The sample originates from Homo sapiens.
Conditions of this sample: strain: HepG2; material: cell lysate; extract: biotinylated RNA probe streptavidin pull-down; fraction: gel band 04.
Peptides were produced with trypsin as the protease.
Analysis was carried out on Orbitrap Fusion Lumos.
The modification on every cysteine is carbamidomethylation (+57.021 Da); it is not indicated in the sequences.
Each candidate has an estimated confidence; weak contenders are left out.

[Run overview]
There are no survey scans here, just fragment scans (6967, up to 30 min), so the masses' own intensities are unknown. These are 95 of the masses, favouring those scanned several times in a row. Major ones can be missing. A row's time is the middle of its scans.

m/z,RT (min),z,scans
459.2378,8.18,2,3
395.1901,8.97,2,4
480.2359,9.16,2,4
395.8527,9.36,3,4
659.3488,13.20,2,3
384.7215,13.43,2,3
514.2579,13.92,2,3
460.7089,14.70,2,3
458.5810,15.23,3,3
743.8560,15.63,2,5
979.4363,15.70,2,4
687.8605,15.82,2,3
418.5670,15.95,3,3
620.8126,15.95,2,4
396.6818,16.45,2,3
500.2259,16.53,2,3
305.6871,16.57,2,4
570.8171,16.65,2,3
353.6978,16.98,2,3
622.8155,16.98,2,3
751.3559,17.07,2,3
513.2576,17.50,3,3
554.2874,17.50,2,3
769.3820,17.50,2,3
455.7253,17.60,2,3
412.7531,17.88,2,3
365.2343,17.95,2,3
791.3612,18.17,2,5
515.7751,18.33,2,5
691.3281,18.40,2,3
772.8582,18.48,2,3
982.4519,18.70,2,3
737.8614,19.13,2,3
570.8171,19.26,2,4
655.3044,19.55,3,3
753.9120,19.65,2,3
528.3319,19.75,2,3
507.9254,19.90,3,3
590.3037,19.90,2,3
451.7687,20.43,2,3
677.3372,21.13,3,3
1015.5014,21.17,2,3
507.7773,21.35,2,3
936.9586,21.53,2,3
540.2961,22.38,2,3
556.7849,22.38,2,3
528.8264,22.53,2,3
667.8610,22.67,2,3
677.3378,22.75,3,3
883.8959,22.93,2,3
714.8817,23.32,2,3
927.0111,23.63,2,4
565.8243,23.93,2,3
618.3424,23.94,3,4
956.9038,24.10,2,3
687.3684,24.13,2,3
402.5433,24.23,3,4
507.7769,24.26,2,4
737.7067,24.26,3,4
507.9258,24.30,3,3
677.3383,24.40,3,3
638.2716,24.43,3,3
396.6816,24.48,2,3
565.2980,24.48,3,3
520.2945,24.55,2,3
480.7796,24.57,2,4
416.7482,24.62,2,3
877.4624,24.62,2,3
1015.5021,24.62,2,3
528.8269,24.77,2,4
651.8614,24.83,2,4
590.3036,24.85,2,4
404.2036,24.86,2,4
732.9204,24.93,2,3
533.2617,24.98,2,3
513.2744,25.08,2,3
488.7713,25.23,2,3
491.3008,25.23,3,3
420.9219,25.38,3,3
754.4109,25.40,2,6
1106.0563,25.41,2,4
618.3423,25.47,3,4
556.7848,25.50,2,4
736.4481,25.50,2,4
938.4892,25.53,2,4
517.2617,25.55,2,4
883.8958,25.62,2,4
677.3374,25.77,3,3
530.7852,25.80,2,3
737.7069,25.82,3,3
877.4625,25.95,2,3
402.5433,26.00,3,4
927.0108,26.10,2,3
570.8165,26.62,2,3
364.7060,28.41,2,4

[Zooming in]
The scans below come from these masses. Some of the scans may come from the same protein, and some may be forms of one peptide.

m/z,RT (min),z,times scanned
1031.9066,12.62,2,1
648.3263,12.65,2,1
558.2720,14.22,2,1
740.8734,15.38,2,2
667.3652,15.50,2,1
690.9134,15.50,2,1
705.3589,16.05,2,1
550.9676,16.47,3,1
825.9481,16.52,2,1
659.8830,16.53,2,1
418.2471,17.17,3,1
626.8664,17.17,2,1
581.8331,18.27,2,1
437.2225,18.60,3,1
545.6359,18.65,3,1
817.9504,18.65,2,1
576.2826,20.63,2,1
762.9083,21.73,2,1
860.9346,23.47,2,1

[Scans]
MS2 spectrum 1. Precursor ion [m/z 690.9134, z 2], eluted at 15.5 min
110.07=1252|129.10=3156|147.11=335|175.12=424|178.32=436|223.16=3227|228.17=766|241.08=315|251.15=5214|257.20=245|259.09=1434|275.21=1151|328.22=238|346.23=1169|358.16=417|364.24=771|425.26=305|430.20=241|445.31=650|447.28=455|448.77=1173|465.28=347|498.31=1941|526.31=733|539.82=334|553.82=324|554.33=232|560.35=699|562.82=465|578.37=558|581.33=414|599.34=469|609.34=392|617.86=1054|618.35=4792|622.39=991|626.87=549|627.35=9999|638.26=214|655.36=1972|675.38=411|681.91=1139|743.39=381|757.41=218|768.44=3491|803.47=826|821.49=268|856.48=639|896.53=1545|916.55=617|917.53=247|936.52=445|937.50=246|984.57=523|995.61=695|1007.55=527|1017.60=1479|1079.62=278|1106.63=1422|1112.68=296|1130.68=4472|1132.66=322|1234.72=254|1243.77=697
ID: HLLTLKDDAVKK - 99%
Marked peaks: 110.07 -> imm. H | 129.10 -> y(1)-H2O | 147.11 -> y(1) | 223.16 -> a(2) | 228.17 -> int(VK) | 251.15 -> b(2) | 257.20 -> y(2)-H2O | 275.21 -> y(2) | 328.22 -> int(LLT) | 346.23 -> b(3)-H2O | 364.24 -> b(3) | 430.20 -> int(KDDA) | 445.31 -> y(4) | 447.28 -> b(4)-H2O | 465.28 -> b(4) | 553.82 -> b(10)++ | 560.35 -> y(5) | 578.37 -> b(5) | 617.86 -> b(11)++ | 622.39 -> y(11)++ | 675.38 -> y(6) | 681.91 -> precursor-H2O++ | 803.47 -> y(7) | 821.49 -> b(7) | 916.55 -> y(8) | 936.52 -> b(8) | 1007.55 -> b(9) | 1017.60 -> y(9) | 1106.63 -> b(10) | 1112.68 -> y(10)-H2O | 1130.68 -> y(10) | 1234.72 -> b(11) | 1243.77 -> y(11)

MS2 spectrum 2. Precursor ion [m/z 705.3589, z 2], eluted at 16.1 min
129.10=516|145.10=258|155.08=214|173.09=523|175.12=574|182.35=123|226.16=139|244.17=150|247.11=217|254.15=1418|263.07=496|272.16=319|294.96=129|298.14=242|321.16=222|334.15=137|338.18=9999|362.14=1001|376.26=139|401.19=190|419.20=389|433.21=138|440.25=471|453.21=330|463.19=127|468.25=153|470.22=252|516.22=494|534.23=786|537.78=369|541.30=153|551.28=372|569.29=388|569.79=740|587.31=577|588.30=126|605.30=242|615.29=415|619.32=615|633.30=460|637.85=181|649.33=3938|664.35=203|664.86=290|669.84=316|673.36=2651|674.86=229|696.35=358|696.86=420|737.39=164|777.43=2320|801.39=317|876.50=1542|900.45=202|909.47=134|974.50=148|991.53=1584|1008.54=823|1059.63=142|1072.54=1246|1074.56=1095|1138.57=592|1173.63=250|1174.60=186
ID: ATVM[+15.9949]DVKPVDYR - 99%
Marked peaks: 145.10 -> a(2) | 155.08 -> b(2)-H2O | 173.09 -> b(2) | 175.12 -> y(1) | 226.16 -> int(KP) | 247.11 -> int(VM[+15.9949]) | 254.15 -> b(3)-H2O | 263.07 -> int(M[+15.9949]D) | 272.16 -> b(3) | 321.16 -> y(2)-NH3 | 338.18 -> y(2) | 362.14 -> int(VM[+15.9949]D) | 401.19 -> b(4)-H2O | 419.20 -> b(4) | 440.25 -> int(DVKP) | 453.21 -> y(3) | 463.19 -> int(TVM[+15.9949]D) | 470.22 -> b(5)-CH4SO | 516.22 -> b(5)-H2O | 534.23 -> b(5) | 537.78 -> y(9)-CH4SO++ | 569.79 -> y(9)++ | 605.30 -> a(6) | 615.29 -> b(6)-H2O | 619.32 -> y(10)++ | 633.30 -> b(6) | 649.33 -> y(5) | 669.84 -> y(11)++ | 673.36 -> precursor-CH4SO++ | 696.35 -> precursor-H2O++ | 696.86 -> precursor-H2O++ iso1 | 777.43 -> y(6) | 876.50 -> y(7) | 974.50 -> y(8)-NH3 | 991.53 -> y(8) | 1008.54 -> b(10)-CH4SO | 1072.54 -> b(10) | 1138.57 -> y(9) | 1173.63 -> y(10)-CH4SO

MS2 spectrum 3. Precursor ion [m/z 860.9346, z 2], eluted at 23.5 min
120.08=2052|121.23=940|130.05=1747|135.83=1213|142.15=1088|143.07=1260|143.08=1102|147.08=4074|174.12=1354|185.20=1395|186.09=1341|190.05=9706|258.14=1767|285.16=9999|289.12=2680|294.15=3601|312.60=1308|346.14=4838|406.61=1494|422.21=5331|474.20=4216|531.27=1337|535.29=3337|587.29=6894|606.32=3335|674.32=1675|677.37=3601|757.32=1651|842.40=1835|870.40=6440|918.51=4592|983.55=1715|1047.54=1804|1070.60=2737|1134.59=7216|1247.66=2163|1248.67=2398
ID: [+42.0106]-M[+15.9949]VGQLSEGAIAAIM[+15.9949]QK - 99%
Marked peaks: 143.08 -> int(AA) | 186.09 -> int(GQ) | 190.05 -> b(1) | 258.14 -> y(2)-NH3 | 285.16 -> int(VGQ) | 289.12 -> b(2) | 346.14 -> b(3) | 422.21 -> y(3) | 474.20 -> b(4) | 535.29 -> y(4) | 587.29 -> b(5) | 606.32 -> y(5) | 674.32 -> b(6) | 677.37 -> y(6) | 918.51 -> y(9) | 983.55 -> y(10)-CH4SO | 1047.54 -> y(10) | 1134.59 -> y(11) | 1247.66 -> y(12) | 1248.67 -> y(12) iso1

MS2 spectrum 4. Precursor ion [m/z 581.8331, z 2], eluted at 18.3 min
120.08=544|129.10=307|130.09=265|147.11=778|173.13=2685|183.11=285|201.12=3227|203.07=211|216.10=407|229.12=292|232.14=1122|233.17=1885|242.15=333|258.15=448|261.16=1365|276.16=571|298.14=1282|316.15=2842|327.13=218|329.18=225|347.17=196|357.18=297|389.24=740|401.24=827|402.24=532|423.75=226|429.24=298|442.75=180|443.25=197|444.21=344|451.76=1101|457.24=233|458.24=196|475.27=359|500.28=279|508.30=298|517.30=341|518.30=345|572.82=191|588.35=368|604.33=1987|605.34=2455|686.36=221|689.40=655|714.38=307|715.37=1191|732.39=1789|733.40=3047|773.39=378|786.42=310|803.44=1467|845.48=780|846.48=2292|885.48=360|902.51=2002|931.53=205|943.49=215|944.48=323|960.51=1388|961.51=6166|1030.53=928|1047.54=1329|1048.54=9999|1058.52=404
ID: FIVNTLKDGR - 99%
Marked peaks: 120.08 -> imm. F | 232.14 -> y(2) | 233.17 -> a(2) | 261.16 -> b(2) | 347.17 -> y(3) | 442.75 -> y(8)-H2O++ | 443.25 -> y(8)-NH3++ | 451.76 -> y(8)++ | 457.24 -> b(4)-NH3 | 458.24 -> y(4)-NH3 | 475.27 -> y(4) | 508.30 -> y(9)++ | 588.35 -> y(5) | 689.40 -> y(6) | 786.42 -> y(7)-NH3 | 803.44 -> y(7) | 885.48 -> y(8)-NH3 | 902.51 -> y(8) | 931.53 -> b(8)
Further peaks fit a co-eluting peptide: ISDIQSQLEK, charge 2, m/z 580.81; its peaks: 147.11 -> y(1) | 201.12 -> b(2) | 276.16 -> y(2) | 316.15 -> b(3) | 389.24 -> y(3) | 429.24 -> b(4) | 517.30 -> y(4) | 604.33 -> y(5) | 732.39 -> y(6) | 845.48 -> y(7) | 960.51 -> y(8) | 1047.54 -> y(9)

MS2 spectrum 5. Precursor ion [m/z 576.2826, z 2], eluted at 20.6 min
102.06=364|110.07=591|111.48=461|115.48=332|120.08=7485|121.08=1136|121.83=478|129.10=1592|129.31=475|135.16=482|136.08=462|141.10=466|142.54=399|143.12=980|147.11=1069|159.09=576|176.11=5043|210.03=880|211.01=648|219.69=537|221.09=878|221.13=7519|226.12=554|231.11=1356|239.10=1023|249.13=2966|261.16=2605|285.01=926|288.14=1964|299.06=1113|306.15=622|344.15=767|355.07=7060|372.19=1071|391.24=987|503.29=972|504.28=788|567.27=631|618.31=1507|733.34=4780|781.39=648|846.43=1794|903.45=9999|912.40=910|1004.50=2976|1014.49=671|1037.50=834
ID: FTGIDDLENK - 99%
Marked peaks: 102.06 -> imm. E | 120.08 -> imm. F | 129.10 -> y(1)-H2O | 147.11 -> y(1) | 221.13 -> a(2) | 231.11 -> b(2)-H2O | 249.13 -> b(2) | 261.16 -> y(2) | 288.14 -> b(3)-H2O | 306.15 -> b(3) | 344.15 -> int(IDD) | 372.19 -> y(3)-H2O | 503.29 -> y(4) | 618.31 -> y(5) | 733.34 -> y(6) | 846.43 -> y(7) | 903.45 -> y(8) | 1004.50 -> y(9)

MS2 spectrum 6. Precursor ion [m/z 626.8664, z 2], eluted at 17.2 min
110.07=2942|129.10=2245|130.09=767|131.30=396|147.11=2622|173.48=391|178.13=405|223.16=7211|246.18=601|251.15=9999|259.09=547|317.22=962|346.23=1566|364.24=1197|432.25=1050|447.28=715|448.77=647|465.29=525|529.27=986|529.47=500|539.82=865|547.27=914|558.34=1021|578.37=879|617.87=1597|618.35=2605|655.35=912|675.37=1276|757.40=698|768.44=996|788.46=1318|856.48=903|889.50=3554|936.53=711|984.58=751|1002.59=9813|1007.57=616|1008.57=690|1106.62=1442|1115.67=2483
Against scan 1, the neutral mass is about 128.09 Da lighter. The peaks in common include scan 1's b(2), b(3), b(4), b(5), b(8), b(9), b(10) and y(1). Moved by the same mass: scan 1's y(4) to 317.22 (y(3) here), y(5) to 432.25 (y(4) here), y(6) to 547.27 (y(5) here), y(7) to 675.37 (y(6) here), y(8) to 788.46 (y(7) here).
ID: HLLTLKDDAVK - 99%
Marked peaks: 110.07 -> imm. H | 129.10 -> y(1)-H2O | 130.09 -> y(1)-NH3 | 147.11 -> y(1) | 223.16 -> a(2) | 246.18 -> y(2) | 251.15 -> b(2) | 317.22 -> y(3) | 346.23 -> b(3)-H2O | 364.24 -> b(3) | 432.25 -> y(4) | 447.28 -> b(4)-H2O | 465.29 -> b(4) | 529.27 -> y(5)-H2O | 547.27 -> y(5) | 558.34 -> y(10)++ | 578.37 -> b(5) | 617.87 -> precursor-H2O++ | 618.35 -> precursor-NH3++ | 675.37 -> y(6) | 788.46 -> y(7) | 889.50 -> y(8) | 936.53 -> b(8) | 984.58 -> y(9)-H2O | 1002.59 -> y(9) | 1007.57 -> b(9) | 1008.57 -> b(9) iso1 | 1106.62 -> b(10) | 1115.67 -> y(10)

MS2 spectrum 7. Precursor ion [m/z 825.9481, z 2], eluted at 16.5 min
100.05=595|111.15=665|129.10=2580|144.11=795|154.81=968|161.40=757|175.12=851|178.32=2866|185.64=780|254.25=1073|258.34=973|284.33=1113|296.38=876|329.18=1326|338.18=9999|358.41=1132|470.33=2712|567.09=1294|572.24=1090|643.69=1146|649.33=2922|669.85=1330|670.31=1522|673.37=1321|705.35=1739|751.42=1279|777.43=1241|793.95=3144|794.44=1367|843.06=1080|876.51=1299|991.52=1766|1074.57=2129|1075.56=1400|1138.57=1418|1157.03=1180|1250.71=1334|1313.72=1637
Relative to scan 2, the neutral mass is about 241.18 Da heavier. Shared peaks include that scan's y(1), y(2), y(5), y(6), y(7), y(8), y(9) and y(11)++. Moved by the same mass: scan 2's b(10) to 1313.72 (b(12) here).
ID: IKATVM[+15.9949]DVKPVDYR - 98%
Marked peaks: 175.12 -> y(1) | 338.18 -> y(2) | 649.33 -> y(5) | 669.85 -> y(11)++ | 705.35 -> y(12)++ | 777.43 -> y(6) | 793.95 -> precursor-CH4SO++ | 876.51 -> y(7) | 991.52 -> y(8) | 1074.57 -> y(9)-CH4SO | 1138.57 -> y(9) | 1313.72 -> b(12)

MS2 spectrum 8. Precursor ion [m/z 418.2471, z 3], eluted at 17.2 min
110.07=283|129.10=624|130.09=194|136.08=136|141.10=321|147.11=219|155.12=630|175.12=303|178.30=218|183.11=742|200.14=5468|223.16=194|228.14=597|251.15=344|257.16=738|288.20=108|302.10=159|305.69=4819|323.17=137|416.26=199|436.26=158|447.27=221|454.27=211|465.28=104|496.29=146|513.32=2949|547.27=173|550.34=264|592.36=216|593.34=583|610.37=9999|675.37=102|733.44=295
Same neutral mass as scan 6, in a different charge state and at about the same time. Shared peaks include scan 6's b(2), b(4), y(1), y(5) and y(6).
ID: HLLTLKDDAVK - 90%
Marked peaks: 110.07 -> imm. H | 129.10 -> y(1)-H2O | 130.09 -> y(1)-NH3 | 147.11 -> y(1) | 223.16 -> a(2) | 251.15 -> b(2) | 447.27 -> b(4)-H2O | 465.28 -> b(4) | 547.27 -> y(5) | 675.37 -> y(6)

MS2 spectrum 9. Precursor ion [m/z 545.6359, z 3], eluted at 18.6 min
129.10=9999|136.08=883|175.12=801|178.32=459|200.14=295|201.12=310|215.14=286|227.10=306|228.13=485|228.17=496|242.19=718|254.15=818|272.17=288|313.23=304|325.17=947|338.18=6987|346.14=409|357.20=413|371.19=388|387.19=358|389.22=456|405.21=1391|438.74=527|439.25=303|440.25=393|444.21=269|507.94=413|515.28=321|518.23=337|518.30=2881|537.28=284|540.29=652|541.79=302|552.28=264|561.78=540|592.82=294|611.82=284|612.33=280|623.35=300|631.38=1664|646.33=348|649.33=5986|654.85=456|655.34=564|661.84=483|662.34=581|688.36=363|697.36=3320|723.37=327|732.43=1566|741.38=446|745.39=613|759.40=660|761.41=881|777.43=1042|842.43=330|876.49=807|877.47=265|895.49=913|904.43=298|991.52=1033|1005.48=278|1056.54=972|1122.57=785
Compared with scan 7, the neutral mass is about 16.00 Da lighter. Shared peaks include that scan's y(1), y(2), y(5), y(6), y(7) and y(8). Shifted by that mass, divided by the ion's charge: that scan's y(9) to 1122.57, y(11)++ to 661.84, y(12)++ to 697.36.
ID: IKATVMDVKPVDYR - 99%
Marked peaks: 136.08 -> imm. Y | 175.12 -> y(1) | 200.14 -> int(KA) | 201.12 -> int(TV) | 228.17 -> int(VK) | 242.19 -> b(2) | 313.23 -> b(3) | 325.17 -> y(5)++ | 338.18 -> y(2) | 346.14 -> int(VMD) | 389.22 -> y(6)++ | 440.25 -> int(DVKP) | 507.94 -> y(13)+++ | 552.28 -> y(4) | 561.78 -> y(9)++ | 649.33 -> y(5) | 661.84 -> y(11)++ | 662.34 -> y(11)++ iso1 | 688.36 -> y(12)-H2O++ | 697.36 -> y(12)++ | 759.40 -> b(7) | 761.41 -> y(13)++ | 777.43 -> y(6) | 876.49 -> y(7) | 991.52 -> y(8) | 1122.57 -> y(9)
Further peaks fit a co-eluting peptide: KEKEPEYTLLTER, charge 3, m/z 545.96; its peaks: 405.21 -> y(3) | 515.28 -> b(4) | 518.30 -> y(4) | 631.38 -> y(5) | 732.43 -> y(6) | 741.38 -> b(6) | 895.49 -> y(7)

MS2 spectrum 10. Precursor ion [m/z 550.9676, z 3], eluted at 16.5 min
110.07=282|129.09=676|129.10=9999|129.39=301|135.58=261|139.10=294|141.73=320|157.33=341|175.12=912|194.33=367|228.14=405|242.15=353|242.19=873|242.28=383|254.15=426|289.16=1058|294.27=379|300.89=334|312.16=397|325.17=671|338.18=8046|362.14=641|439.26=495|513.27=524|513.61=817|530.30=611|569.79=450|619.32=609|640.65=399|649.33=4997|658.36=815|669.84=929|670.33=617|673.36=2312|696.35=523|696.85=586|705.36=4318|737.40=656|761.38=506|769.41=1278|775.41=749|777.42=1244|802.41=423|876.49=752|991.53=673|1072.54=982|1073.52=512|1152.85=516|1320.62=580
The same neutral mass as scan 7, at another charge and at about the same time. Recurring here: that scan's y(1), y(2), y(5), y(6), y(7), y(8), y(11)++ and y(12)++.
ID: IKATVM[+15.9949]DVKPVDYR - 99%
Marked peaks: 175.12 -> y(1) | 242.19 -> b(2) | 312.16 -> int(PVD) | 325.17 -> y(5)++ | 338.18 -> y(2) | 362.14 -> int(VM[+15.9949]D) | 513.27 -> y(13)+++ | 513.61 -> y(13)+++ iso1 | 569.79 -> y(9)++ | 619.32 -> y(10)++ | 649.33 -> y(5) | 669.84 -> y(11)++ | 673.36 -> y(12)-CH4SO++ | 696.35 -> y(12)-H2O++ | 696.85 -> y(12)-NH3++ | 705.36 -> y(12)++ | 769.41 -> y(13)++ | 775.41 -> b(7) | 777.42 -> y(6) | 876.49 -> y(7) | 991.53 -> y(8)

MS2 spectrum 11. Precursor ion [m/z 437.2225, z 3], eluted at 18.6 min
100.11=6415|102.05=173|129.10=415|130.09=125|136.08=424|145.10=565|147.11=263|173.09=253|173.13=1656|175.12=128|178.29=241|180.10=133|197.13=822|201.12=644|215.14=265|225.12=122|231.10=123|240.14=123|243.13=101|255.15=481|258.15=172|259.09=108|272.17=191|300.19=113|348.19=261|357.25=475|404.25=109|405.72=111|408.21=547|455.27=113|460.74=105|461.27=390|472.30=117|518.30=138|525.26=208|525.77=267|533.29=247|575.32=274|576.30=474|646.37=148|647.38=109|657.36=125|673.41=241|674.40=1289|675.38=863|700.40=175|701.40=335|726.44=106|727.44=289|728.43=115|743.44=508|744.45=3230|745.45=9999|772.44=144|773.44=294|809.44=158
ID: ELEEYLEKEK - 90%
Marked peaks: 102.05 -> a(1) | 129.10 -> y(1)-H2O | 130.09 -> y(1)-NH3 | 136.08 -> imm. Y | 147.11 -> y(1) | 215.14 -> a(2) | 225.12 -> b(2)-H2O | 243.13 -> b(2) | 258.15 -> y(2)-H2O | 404.25 -> y(3) | 460.74 -> y(7)-H2O++ | 525.26 -> y(8)-H2O++ | 525.77 -> y(8)-H2O++ iso1 | 533.29 -> y(4) | 809.44 -> y(6)

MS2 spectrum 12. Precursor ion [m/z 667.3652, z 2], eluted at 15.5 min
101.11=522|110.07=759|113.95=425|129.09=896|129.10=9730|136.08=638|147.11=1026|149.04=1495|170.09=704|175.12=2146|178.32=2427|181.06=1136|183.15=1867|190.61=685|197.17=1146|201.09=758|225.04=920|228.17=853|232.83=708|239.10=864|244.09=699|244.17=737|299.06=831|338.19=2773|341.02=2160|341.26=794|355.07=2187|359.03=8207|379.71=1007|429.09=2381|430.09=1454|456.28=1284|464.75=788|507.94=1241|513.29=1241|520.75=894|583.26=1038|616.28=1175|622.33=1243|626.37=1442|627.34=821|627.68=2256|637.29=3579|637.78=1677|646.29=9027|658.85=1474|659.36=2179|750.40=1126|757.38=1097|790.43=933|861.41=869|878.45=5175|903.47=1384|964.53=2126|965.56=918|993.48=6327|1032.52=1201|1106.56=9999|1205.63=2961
ID: KVIDQQNGLYR - 99%
Marked peaks: 101.11 -> a(1) | 136.08 -> imm. Y | 175.12 -> y(1) | 228.17 -> b(2) | 338.19 -> y(2) | 341.26 -> b(3) | 456.28 -> b(4) | 622.33 -> y(5) | 658.85 -> precursor-NH3++ | 659.36 -> precursor-NH3++ iso1 | 750.40 -> y(6) | 878.45 -> y(7) | 993.48 -> y(8) | 1106.56 -> y(9) | 1205.63 -> y(10)

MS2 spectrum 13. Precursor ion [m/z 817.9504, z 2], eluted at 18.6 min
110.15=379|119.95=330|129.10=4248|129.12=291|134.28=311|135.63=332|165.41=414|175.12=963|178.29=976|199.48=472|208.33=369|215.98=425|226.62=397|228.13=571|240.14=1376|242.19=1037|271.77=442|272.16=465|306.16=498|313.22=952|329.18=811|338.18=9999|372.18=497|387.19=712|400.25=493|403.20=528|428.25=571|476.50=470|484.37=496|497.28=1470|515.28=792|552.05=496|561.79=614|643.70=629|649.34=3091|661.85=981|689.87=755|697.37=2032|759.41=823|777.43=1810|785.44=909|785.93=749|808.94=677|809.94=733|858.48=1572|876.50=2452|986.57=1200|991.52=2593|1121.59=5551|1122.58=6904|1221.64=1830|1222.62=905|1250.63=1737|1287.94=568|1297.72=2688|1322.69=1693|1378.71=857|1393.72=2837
Same neutral mass as scan 9, in a different charge state and at about the same time. The peaks in common include scan 9's y(5), y(6), y(7), y(8), y(9), y(9)++, y(11)++ and y(12)++.
ID: IKATVMDVKPVDYR - 99%
Marked peaks: 175.12 -> y(1) | 242.19 -> b(2) | 272.16 -> int(ATV) | 313.22 -> b(3) | 338.18 -> y(2) | 403.20 -> int(ATVM) | 561.79 -> y(9)++ | 649.34 -> y(5) | 661.85 -> y(11)++ | 697.37 -> y(12)++ | 759.41 -> b(7) | 777.43 -> y(6) | 808.94 -> precursor-H2O++ | 858.48 -> b(8) | 876.50 -> y(7) | 986.57 -> b(9) | 991.52 -> y(8) | 1122.58 -> y(9) | 1221.64 -> y(10) | 1297.72 -> b(12) | 1322.69 -> y(11) | 1393.72 -> y(12)

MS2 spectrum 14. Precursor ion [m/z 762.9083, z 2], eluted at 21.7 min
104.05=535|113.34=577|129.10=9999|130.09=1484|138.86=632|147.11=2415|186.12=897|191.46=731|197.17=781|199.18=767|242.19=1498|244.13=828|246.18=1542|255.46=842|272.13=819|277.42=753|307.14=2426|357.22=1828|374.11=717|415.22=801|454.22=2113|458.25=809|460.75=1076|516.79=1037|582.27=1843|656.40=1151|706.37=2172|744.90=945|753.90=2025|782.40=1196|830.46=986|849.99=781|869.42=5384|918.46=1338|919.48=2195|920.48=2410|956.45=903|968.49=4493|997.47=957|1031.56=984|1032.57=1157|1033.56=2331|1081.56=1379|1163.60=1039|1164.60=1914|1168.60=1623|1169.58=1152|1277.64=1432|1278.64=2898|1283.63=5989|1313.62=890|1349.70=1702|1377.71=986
ID: LKDSLVSSLQFCK - 99%
Marked peaks: 129.10 -> y(1)-H2O | 130.09 -> y(1)-NH3 | 147.11 -> y(1) | 242.19 -> b(2) | 244.13 -> int(KD) | 307.14 -> y(2) | 357.22 -> b(3) | 415.22 -> int(DSLV) | 454.22 -> y(3) | 582.27 -> y(4) | 656.40 -> b(6) | 706.37 -> y(12)++ | 753.90 -> precursor-H2O++ | 782.40 -> y(6) | 830.46 -> b(8) | 869.42 -> y(7) | 968.49 -> y(8) | 1081.56 -> y(9) | 1168.60 -> y(10) | 1283.63 -> y(11)

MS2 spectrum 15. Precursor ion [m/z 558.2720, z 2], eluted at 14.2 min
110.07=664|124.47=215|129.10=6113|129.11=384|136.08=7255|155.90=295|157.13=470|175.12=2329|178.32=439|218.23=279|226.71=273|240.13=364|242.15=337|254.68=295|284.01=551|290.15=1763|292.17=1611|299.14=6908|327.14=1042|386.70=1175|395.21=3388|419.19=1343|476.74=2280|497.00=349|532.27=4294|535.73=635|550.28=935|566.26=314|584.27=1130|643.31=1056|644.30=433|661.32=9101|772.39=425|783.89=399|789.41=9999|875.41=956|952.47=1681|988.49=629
ID: YYKEIEDR - 99%
Marked peaks: 129.11 -> imm. R | 136.08 -> imm. Y | 175.12 -> y(1) | 290.15 -> y(2) | 292.17 -> int(YK) | 299.14 -> a(2) | 327.14 -> b(2) | 386.70 -> y(6)-NH3++ | 395.21 -> y(6)++ | 419.19 -> y(3) | 476.74 -> y(7)++ | 532.27 -> y(4) | 566.26 -> b(4)-H2O | 584.27 -> b(4) | 643.31 -> y(5)-H2O | 661.32 -> y(5) | 772.39 -> y(6)-NH3 | 789.41 -> y(6) | 952.47 -> y(7)

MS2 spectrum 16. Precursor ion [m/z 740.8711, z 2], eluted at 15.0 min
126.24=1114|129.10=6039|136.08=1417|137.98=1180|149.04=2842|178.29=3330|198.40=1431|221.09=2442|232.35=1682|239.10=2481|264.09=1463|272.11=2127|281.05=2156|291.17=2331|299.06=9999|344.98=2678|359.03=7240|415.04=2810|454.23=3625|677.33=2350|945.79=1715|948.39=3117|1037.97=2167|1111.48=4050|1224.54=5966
ID: KKLYYDTDYGSK - 90%
Marked peaks: 129.10 -> y(1)-H2O | 136.08 -> imm. Y | 291.17 -> y(3) | 454.23 -> y(4) | 948.39 -> y(8) | 1111.48 -> y(9) | 1224.54 -> y(10)

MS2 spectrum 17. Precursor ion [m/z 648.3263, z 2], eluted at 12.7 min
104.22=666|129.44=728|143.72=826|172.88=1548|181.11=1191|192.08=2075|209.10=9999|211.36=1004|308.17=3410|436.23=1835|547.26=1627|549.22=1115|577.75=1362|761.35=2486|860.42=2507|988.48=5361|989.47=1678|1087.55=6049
ID: AHPSPGMDSRIK - 60%; alternatively other - 40%
Marked peaks: 181.11 -> a(2) | 209.10 -> b(2) | 547.26 -> b(6) | 1087.55 -> y(10)

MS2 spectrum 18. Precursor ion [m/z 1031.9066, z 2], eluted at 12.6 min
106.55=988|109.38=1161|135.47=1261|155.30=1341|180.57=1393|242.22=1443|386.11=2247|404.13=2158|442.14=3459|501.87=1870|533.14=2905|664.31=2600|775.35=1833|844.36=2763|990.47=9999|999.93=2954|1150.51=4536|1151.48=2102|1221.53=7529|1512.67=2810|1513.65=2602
ID: ENCM[+15.9949]YQACPTQDCNKK - 90%
Marked peaks: 386.11 -> b(3)-H2O | 404.13 -> b(3) | 533.14 -> b(4)-H2O | 664.31 -> y(5) | 775.35 -> y(6)-NH3 | 990.47 -> y(8) | 1150.51 -> y(9) | 1221.53 -> y(10) | 1512.67 -> y(12)

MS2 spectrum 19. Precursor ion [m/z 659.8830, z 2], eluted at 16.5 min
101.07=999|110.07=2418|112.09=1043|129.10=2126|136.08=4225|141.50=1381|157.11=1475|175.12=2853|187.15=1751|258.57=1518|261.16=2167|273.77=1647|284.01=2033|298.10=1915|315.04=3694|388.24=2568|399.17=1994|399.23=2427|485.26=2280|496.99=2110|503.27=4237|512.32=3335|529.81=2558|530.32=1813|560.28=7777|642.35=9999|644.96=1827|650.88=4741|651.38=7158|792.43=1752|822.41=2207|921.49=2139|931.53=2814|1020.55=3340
Relative to scan 4, this peptide measures about 156.10 Da heavier. The peaks in common include that scan's b(2) and b(8). Shifted by that mass, divided by the ion's charge: that scan's y(2) to 388.24 (y(3) here), y(3) to 503.27 (y(4) here), y(8)++ to 529.81 (y(9)++ here).
ID: FIVNTLKDGRR - 90%
Marked peaks: 112.09 -> imm. R-NH3 | 157.11 -> y(1)-H2O | 175.12 -> y(1) | 261.16 -> b(2) | 388.24 -> y(3) | 485.26 -> y(4)-H2O | 503.27 -> y(4) | 529.81 -> y(9)++ | 650.88 -> precursor-H2O++ | 651.38 -> precursor-NH3++ | 931.53 -> b(8)

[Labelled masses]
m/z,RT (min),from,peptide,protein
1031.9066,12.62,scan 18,ENCM[+15.9949]YQACPTQDCNKK,RPA1
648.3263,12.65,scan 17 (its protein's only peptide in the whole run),AHPSPGMDSRIK (uncertain),"TENT4A, if the peptide is right (rests on one peptide)"
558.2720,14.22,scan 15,YYKEIEDR,UTP3
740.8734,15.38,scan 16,KKLYYDTDYGSK,UTP3
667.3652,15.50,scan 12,KVIDQQNGLYR,RPA1
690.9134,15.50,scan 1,HLLTLKDDAVKK,UTP3
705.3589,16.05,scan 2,ATVM[+15.9949]DVKPVDYR,RPA1
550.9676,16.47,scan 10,IKATVM[+15.9949]DVKPVDYR,RPA1
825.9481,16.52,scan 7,IKATVM[+15.9949]DVKPVDYR,RPA1
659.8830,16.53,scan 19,FIVNTLKDGRR,RPA1
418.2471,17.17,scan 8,HLLTLKDDAVK,UTP3
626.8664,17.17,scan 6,HLLTLKDDAVK,UTP3
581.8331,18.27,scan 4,FIVNTLKDGR,RPA1
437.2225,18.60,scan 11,ELEEYLEKEK,CPSF2
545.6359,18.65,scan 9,IKATVMDVKPVDYR,RPA1
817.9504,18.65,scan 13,IKATVMDVKPVDYR,RPA1
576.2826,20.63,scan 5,FTGIDDLENK,RPA1
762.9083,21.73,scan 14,LKDSLVSSLQFCK,CPSF2
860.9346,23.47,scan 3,[+42.0106]-M[+15.9949]VGQLSEGAIAAIM[+15.9949]QK,RPA1

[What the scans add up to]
- Scans 1, 6, 8, 15 and 16: 4 peptides of Something about silencing protein 10 (UTP3, Q9NQZ2). These scans cover residues 133-144, 324-335 and 378-385 of its 479 residues.
- Scans 2, 3, 4, 5, 7, 9, 10, 12, 13, 18 and 19: 8 peptides of Replication protein A 70 kDa DNA-binding subunit (RPA1, P27694). These scans cover residues 1-16, 82-92, 302-311, 474-499 and 587-600 of its 616 residues.
- Scans 11 and 14: 2 peptides of Cleavage and polyadenylation specificity factor subunit 2 (CPSF2, Q9P2I0). These scans cover residues 391-400 and 610-622 of its 782 residues.